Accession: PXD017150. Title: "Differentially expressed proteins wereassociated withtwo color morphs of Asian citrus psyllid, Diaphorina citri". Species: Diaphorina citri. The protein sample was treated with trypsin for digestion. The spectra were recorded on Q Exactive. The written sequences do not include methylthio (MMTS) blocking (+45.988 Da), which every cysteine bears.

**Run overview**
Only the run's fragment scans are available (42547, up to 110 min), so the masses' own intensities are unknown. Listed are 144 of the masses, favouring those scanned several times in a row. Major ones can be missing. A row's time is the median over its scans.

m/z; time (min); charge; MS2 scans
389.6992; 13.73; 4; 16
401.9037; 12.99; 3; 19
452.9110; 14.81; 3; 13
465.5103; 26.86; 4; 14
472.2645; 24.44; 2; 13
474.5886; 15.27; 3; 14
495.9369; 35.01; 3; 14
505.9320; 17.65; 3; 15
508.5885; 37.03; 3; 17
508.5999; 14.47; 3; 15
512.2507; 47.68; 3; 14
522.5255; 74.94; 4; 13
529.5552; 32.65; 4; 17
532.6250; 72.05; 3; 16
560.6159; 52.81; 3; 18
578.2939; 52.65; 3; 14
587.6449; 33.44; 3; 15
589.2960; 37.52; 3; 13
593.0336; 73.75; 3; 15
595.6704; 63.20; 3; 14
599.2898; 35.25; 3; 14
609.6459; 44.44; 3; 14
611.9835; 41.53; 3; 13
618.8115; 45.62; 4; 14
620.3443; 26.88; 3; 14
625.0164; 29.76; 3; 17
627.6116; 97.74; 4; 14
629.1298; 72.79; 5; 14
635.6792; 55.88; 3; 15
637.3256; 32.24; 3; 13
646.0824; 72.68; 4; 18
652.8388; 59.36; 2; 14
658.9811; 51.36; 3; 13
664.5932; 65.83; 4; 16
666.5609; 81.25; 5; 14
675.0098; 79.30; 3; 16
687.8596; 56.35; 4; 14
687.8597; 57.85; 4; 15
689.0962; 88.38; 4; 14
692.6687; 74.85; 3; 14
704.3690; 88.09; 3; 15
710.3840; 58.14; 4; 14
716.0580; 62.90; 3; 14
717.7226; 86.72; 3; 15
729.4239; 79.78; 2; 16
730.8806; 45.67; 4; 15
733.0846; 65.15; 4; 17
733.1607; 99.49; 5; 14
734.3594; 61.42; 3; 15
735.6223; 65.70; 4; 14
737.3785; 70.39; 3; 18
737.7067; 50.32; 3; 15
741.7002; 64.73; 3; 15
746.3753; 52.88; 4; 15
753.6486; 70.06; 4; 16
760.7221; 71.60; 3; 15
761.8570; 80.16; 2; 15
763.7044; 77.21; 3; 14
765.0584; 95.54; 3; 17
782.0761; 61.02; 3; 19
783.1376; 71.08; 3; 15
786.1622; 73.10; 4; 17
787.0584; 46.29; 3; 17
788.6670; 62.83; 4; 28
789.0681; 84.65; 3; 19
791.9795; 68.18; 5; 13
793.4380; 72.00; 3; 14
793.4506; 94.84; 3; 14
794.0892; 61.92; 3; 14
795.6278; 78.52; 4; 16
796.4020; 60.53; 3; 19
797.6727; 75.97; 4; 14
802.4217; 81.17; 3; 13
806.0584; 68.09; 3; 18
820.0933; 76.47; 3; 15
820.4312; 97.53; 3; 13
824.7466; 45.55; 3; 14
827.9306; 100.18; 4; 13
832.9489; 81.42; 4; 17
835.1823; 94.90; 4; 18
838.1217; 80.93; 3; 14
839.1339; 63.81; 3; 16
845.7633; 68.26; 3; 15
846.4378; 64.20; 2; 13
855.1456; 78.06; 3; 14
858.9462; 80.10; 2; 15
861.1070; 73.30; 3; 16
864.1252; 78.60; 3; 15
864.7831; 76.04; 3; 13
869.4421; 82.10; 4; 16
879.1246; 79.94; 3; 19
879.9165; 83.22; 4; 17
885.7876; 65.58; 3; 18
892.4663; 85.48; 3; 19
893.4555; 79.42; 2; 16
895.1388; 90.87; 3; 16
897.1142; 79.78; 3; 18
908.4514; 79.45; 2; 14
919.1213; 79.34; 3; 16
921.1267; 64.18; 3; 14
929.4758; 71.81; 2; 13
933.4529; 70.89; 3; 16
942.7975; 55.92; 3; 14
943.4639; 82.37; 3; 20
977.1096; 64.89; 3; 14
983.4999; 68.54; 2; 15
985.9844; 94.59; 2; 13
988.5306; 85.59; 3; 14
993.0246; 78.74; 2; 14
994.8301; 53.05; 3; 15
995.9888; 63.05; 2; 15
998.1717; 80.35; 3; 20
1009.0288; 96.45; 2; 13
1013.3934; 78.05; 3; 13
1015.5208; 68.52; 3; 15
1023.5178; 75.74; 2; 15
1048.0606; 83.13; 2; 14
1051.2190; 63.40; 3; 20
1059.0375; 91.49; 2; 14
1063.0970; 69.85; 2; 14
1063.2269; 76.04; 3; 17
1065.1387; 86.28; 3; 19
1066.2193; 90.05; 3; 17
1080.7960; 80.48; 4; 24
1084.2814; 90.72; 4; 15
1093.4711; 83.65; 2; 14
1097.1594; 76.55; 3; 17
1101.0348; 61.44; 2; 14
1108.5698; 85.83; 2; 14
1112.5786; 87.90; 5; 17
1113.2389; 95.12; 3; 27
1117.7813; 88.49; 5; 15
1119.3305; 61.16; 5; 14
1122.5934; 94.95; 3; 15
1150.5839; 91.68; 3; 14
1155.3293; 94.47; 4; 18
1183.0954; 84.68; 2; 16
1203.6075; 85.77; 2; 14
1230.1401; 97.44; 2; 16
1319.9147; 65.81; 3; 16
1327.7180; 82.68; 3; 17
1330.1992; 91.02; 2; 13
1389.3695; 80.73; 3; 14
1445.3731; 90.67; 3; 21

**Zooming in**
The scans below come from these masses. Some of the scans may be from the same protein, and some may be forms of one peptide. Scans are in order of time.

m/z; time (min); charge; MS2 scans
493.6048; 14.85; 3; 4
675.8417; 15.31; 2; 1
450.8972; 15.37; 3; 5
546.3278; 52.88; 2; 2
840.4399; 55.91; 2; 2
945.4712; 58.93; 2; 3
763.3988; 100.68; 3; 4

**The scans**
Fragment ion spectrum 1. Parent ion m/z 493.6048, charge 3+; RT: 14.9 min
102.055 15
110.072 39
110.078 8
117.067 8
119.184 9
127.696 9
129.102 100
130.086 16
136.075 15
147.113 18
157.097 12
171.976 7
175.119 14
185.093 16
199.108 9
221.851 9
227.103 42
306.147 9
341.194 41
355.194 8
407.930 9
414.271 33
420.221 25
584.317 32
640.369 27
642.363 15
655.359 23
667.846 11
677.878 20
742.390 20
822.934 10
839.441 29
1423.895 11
Proposed peptides:
  KVSVPEPSASGVHGK 99%
From: Titin (LOC103523760, A0A3Q0JNU2)
Matched peaks:
102.055 Imm-E
110.072 Imm-H
129.102 y1-H2O
130.086 y1-NH3
147.113 y1
157.097 internal GV
185.093 internal PS
199.108 internal PE-CO
227.103 internal PE
341.194 y3
414.271 b4
420.221 y9²⁺
584.317 y6
640.369 b6
655.359 y7
742.390 y8
839.441 y9

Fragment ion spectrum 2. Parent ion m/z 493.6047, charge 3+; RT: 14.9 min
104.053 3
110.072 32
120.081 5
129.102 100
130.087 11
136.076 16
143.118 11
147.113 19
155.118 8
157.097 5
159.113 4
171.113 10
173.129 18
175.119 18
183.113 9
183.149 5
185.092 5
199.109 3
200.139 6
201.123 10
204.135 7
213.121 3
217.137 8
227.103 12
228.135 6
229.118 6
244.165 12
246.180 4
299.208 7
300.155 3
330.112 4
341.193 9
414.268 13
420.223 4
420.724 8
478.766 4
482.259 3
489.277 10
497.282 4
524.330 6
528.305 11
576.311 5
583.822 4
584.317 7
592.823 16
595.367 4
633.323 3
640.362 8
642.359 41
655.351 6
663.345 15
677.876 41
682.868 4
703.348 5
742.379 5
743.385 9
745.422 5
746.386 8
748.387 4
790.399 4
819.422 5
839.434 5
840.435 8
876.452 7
Same precursor as scan 1 and at about the same time. The peaks in common include scan 1's b6, y1, y3, y6, y7, y8, y9 and y9²⁺.
Proposed peptides:
  KVSVPEPSASGVHGK 99%
From: Titin (LOC103523760, A0A3Q0JNU2)
Matched peaks:
110.072 Imm-H
129.102 y1-H2O
130.087 y1-NH3
147.113 y1
204.135 y2
341.193 y3
414.268 b4
420.223 y9²⁺
497.282 y5
584.317 y6
640.362 b6
655.351 y7
742.379 y8
839.434 y9

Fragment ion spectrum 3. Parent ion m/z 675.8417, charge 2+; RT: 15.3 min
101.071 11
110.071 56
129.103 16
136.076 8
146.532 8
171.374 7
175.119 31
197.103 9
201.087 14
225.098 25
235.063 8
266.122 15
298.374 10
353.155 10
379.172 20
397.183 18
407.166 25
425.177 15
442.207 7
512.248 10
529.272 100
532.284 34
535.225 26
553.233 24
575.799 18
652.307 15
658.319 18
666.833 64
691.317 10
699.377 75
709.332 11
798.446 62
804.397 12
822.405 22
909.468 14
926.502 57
Proposed peptides:
  EASHQVGIPQER 99%
From: Titin (LOC103523760, A0A3Q0JNU2)
Matched peaks:
101.071 Imm-Q
110.071 Imm-H
175.119 y1
197.103 internal SH-CO
201.087 b2
225.098 internal SH
266.122 internal HQ
353.155 internal SHQ
397.183 a4
407.166 b4-H2O
425.177 b4
512.248 y4-NH3
529.272 y4
532.284 y9²⁺
535.225 b5-H2O
553.233 b5
575.799 y10²⁺
652.307 b6
666.833 prec-H2O²⁺
691.317 b7-H2O
699.377 y6
709.332 b7
798.446 y7
804.397 b8-H2O
822.405 b8
926.502 y8

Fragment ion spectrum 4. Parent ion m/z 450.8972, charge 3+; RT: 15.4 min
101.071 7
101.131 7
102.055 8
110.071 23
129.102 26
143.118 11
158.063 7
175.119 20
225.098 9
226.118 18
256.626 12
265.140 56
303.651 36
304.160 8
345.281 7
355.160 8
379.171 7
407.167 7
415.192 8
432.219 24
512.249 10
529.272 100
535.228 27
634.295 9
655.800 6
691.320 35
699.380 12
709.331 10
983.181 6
The same neutral mass as scan 3, at another charge and at about the same time. Recurring here: scan 3's b7, y1, y4 and y6.
Proposed peptides:
  EASHQVGIPQER 99%
From: Titin (LOC103523760, A0A3Q0JNU2)
Matched peaks:
101.071 Imm-Q
102.055 a1
110.071 Imm-H
175.119 y1
225.098 internal SH
226.118 internal PQ
256.626 y4-NH3²⁺
265.140 y4²⁺
304.160 y2
355.160 b7²⁺
407.167 b4-H2O
415.192 y3-NH3
432.219 y3
512.249 y4-NH3
529.272 y4
535.228 b5-H2O
634.295 b6-H2O
691.320 b7-H2O
699.380 y6
709.331 b7

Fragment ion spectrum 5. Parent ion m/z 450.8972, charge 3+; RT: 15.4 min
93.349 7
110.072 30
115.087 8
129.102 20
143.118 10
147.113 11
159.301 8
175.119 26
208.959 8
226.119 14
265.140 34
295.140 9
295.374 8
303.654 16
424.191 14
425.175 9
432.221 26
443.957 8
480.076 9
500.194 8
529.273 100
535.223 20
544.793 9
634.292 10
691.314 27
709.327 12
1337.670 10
The same precursor as scan 4 and at about the same time. The peaks in common include that scan's b7, y1, y3, y4 and y4²⁺.
Proposed peptides:
  EASHQVGIPQER 90%
From: Titin (LOC103523760, A0A3Q0JNU2)
Matched peaks:
110.072 Imm-H
175.119 y1
226.119 internal PQ
265.140 y4²⁺
424.191 internal ASHQ
425.175 b4
432.221 y3
529.273 y4
535.223 b5-H2O
634.292 b6-H2O
691.314 b7-H2O
709.327 b7

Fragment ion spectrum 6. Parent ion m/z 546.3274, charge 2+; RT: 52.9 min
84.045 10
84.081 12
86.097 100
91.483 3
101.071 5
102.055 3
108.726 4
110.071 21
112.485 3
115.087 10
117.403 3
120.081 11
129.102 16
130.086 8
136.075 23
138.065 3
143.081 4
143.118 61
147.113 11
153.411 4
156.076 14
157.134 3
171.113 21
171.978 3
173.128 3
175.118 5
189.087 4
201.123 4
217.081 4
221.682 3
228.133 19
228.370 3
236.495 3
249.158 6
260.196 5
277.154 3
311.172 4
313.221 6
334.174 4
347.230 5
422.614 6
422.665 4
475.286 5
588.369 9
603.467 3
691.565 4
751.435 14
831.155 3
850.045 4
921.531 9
Proposed peptides:
  GLGLYLQSLK 99%
From: Enoyl-CoA delta isomerase 1, mitochondrial-like (LOC103517453, A0A3Q0JA17)
Matched peaks:
84.045 Imm-Q-NH3
84.081 Imm-K-NH3
86.097 Imm-L/I
101.071 Imm-Q
129.102 y1-H2O
130.086 y1-NH3
136.075 Imm-Y
143.118 a2
147.113 y1
171.113 b2
173.128 internal SL-CO
201.123 internal SL
228.133 b3
249.158 internal LY-CO
260.196 y2
277.154 internal LY
334.174 internal GLY
347.230 y3
475.286 y4
588.369 y5
751.435 y6
921.531 y8

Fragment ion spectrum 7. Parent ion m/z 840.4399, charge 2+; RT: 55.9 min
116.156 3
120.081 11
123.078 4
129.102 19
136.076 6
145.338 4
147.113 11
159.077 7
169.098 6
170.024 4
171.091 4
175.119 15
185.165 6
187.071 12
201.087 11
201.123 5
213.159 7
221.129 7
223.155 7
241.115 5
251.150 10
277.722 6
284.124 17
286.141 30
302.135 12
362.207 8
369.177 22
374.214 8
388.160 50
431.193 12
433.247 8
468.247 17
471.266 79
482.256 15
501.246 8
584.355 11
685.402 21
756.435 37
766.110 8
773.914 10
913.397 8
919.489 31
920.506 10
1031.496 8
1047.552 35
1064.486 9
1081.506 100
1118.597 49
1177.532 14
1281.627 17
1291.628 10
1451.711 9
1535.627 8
Proposed peptides:
  AETFLAQYATIPGAAR 99%
From: Enoyl-CoA delta isomerase 1, mitochondrial-like (LOC103517453, A0A3Q0JA17)
Matched peaks:
120.081 Imm-F
136.076 Imm-Y
175.119 y1
201.087 b2
284.124 b3-H2O
302.135 b3
362.207 internal TFL
374.214 y4
431.193 b4-H2O
433.247 internal TFLA
471.266 y5
584.355 y6
685.402 y7
756.435 y8
919.489 y9
1047.552 y10
1118.597 y11

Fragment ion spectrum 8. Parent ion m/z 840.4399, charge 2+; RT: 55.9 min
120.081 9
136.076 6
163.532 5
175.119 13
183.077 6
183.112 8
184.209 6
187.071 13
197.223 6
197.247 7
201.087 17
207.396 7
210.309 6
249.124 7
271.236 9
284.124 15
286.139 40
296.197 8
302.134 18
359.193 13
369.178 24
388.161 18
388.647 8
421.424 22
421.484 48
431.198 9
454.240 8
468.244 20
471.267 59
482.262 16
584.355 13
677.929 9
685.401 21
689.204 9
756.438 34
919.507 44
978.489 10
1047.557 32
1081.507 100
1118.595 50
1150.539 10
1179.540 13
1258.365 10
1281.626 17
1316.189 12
The same precursor as scan 7 and at about the same time. Recurring here: scan 7's y1, y5, y6, y7, y8, y9, y10 and y11.
Proposed peptides:
  AETFLAQYATIPGAAR 99%
From: Enoyl-CoA delta isomerase 1, mitochondrial-like (LOC103517453, A0A3Q0JA17)
Matched peaks:
120.081 Imm-F
136.076 Imm-Y
175.119 y1
183.077 b2-H2O
201.087 b2
249.124 internal TF
284.124 b3-H2O
302.134 b3
454.240 y5-NH3
471.267 y5
584.355 y6
685.401 y7
756.438 y8
919.507 y9
1047.557 y10
1118.595 y11

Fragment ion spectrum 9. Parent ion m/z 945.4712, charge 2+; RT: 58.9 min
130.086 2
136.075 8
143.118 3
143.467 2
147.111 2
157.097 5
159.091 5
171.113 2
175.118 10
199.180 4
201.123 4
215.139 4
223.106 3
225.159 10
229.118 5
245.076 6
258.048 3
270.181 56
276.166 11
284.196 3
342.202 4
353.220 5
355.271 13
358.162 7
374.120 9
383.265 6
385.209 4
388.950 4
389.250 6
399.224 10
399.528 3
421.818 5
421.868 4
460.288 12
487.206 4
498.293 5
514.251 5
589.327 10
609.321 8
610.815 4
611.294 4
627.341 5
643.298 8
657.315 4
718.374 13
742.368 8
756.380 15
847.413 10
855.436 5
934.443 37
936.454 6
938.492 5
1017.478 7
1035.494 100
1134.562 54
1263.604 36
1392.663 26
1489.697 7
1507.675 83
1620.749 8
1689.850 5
Proposed peptides:
  VGLIDEEVTSEEEAITR 99%
From: Enoyl-CoA delta isomerase 1, mitochondrial-like (LOC103517453, A0A3Q0JA17)
Matched peaks:
143.118 internal GL-CO
157.097 b2
171.113 internal GL
175.118 y1
201.123 internal VT
215.139 internal IT
229.118 internal ID
245.076 internal DE
270.181 b3
276.166 y2
284.196 internal GLI
342.202 internal LID
355.271 a4
358.162 internal IDE
374.120 internal DEE
383.265 b4
389.250 y3
399.224 internal GLID
460.288 y4
487.206 internal IDEE
498.293 b5
589.327 y5
609.321 b6-H2O
627.341 b6
718.374 y6
756.380 b7
847.413 y7
855.436 b8
934.443 y8
936.454 prec-H2O²⁺
938.492 b9-H2O
1017.478 y9-H2O
1035.494 y9
1134.562 y10
1263.604 y11
1392.663 y12
1507.675 y13
1620.749 y14

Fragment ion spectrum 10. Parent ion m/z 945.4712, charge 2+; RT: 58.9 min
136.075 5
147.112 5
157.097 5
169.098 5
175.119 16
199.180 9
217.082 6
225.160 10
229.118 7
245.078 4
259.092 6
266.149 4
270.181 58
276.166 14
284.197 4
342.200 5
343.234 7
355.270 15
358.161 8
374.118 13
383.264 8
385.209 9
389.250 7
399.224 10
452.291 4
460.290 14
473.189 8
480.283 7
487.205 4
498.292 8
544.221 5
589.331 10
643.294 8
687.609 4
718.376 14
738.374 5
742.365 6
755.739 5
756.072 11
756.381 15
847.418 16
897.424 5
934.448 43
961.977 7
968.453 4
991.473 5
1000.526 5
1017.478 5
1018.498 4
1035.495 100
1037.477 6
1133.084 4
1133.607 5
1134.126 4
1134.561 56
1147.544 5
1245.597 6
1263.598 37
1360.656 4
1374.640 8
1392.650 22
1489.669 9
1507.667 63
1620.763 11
Same precursor as scan 9 and at about the same time. Recurring here: that scan's y7, y8, y9, y10, y11, y12, y13 and y14.
Proposed peptides:
  VGLIDEEVTSEEEAITR 99%
From: Enoyl-CoA delta isomerase 1, mitochondrial-like (LOC103517453, A0A3Q0JA17)
Matched peaks:
157.097 b2
175.119 y1
217.082 internal SE
229.118 internal ID
245.078 internal DE
259.092 internal EE
270.181 b3
276.166 y2
284.197 internal GLI
342.200 internal LID
355.270 a4
358.161 internal IDE
374.118 internal DEE
383.264 b4
389.250 y3
399.224 internal GLID
460.290 y4
473.189 internal DEEV
480.283 b5-H2O
487.205 internal IDEE
498.292 b5
589.331 y5
718.376 y6
738.374 b7-H2O
756.381 b7
847.418 y7
934.448 y8
1017.478 y9-H2O
1035.495 y9
1134.561 y10
1245.597 y11-H2O
1263.598 y11
1374.640 y12-H2O
1392.650 y12
1489.669 y13-H2O
1507.667 y13
1620.763 y14

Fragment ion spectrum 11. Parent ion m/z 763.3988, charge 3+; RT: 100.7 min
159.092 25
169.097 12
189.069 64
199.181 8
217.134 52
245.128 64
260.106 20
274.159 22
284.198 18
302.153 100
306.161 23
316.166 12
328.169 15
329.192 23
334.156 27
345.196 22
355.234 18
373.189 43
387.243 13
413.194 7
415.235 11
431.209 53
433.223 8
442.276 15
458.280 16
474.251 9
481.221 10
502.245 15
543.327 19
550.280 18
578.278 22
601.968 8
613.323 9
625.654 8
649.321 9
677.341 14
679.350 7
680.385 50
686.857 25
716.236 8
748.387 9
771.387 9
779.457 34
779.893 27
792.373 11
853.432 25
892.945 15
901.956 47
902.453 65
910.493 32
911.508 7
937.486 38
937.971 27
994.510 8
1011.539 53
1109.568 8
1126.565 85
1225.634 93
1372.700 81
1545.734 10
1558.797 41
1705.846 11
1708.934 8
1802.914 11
Proposed peptides:
  MGIIAPFWFVDTMVHTLGPR 99%
From: Enoyl-CoA delta isomerase 1, mitochondrial-like (LOC103517453, A0A3Q0JA17)
Matched peaks:
159.092 Imm-W
169.097 internal AP
189.069 b2
217.134 internal PF-CO
245.128 internal PF
274.159 a3
284.198 internal GII
302.153 b3
306.161 internal FW-CO
316.166 internal APF
329.192 y3
334.156 internal FW
355.234 internal GIIA
387.243 a4
415.235 b4
431.209 internal PFW
433.223 internal WFV
442.276 y4
481.221 internal FWF
502.245 internal APFW
543.327 y5
578.278 internal PFWF
613.323 y11²⁺
677.341 internal PFWFV
680.385 y6
686.857 y12²⁺
771.387 y13-NH3²⁺
779.457 y7
779.893 y13²⁺
792.373 internal PFWFVD
853.432 y14²⁺
892.945 y15-H2O²⁺
901.956 y15²⁺
902.453 y15²⁺+i
910.493 y8
937.486 y16²⁺
994.510 y9-NH3
1011.539 y9
1126.565 y10
1225.634 y11
1372.700 y12
1558.797 y13
1705.846 y14
1802.914 y15

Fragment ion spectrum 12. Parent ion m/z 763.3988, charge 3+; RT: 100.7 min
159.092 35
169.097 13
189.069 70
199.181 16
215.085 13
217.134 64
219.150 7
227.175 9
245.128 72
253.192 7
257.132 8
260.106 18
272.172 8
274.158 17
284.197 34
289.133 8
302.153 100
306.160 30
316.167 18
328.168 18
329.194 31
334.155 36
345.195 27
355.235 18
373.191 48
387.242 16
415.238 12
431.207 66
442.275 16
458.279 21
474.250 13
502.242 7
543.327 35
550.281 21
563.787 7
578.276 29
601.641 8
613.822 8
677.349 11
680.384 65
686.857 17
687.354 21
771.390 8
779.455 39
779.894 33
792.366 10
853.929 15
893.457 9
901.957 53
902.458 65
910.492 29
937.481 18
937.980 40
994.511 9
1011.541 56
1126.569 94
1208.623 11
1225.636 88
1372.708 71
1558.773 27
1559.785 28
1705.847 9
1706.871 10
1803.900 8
Same precursor as scan 11 and at about the same time. Recurring here: that scan's y11, y12, y12²⁺, y13, y13²⁺, y14, y15²⁺ and y16²⁺.
Proposed peptides:
  MGIIAPFWFVDTMVHTLGPR 99%
From: Enoyl-CoA delta isomerase 1, mitochondrial-like (LOC103517453, A0A3Q0JA17)
Matched peaks:
159.092 Imm-W
169.097 internal AP
189.069 b2
199.181 internal II-CO
217.134 internal PF-CO
227.175 internal II
245.128 internal PF
272.172 y2
274.158 a3
284.197 internal GII
302.153 b3
306.160 internal FW-CO
316.167 internal APF
329.194 y3
334.155 internal FW
355.235 internal GIIA
387.242 a4
415.238 b4
431.207 internal PFW
442.275 y4
502.242 internal APFW
543.327 y5
563.787 y10²⁺
578.276 internal PFWF
677.349 internal PFWFV
680.384 y6
686.857 y12²⁺
687.354 y12²⁺+i
771.390 y13-NH3²⁺
779.455 y7
779.894 y13²⁺
893.457 y8-NH3
901.957 y15²⁺
902.458 y15²⁺+i
910.492 y8
937.481 y16²⁺
994.511 y9-NH3
1011.541 y9
1126.569 y10
1208.623 y11-NH3
1225.636 y11
1372.708 y12
1558.773 y13
1559.785 y13+i
1705.847 y14

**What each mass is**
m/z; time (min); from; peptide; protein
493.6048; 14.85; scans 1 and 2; KVSVPEPSASGVHGK; Titin (A0A3Q0JNU2)
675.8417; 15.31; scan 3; EASHQVGIPQER; Titin (A0A3Q0JNU2)
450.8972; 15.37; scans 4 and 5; EASHQVGIPQER; Titin (A0A3Q0JNU2)
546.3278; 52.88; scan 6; GLGLYLQSLK; Enoyl-CoA delta isomerase 1, mitochondrial-like (A0A3Q0JA17)
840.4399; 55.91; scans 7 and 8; AETFLAQYATIPGAAR; Enoyl-CoA delta isomerase 1, mitochondrial-like (A0A3Q0JA17)
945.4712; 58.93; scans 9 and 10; VGLIDEEVTSEEEAITR; Enoyl-CoA delta isomerase 1, mitochondrial-like (A0A3Q0JA17)
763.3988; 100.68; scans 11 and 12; MGIIAPFWFVDTMVHTLGPR; Enoyl-CoA delta isomerase 1, mitochondrial-like (A0A3Q0JA17)

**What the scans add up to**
- Scans 1, 2, 3, 4 and 5: 2 peptides of Titin (LOC103523760, A0A3Q0JNU2). These scans cover residues 309-320 and 377-391 of its 438 residues.
- Scans 6, 7, 8, 9, 10, 11 and 12: 4 peptides of Enoyl-CoA delta isomerase 1, mitochondrial-like (LOC103517453, A0A3Q0JA17). These scans cover residues 40-59, 79-111 and 149-158 of its 160 residues.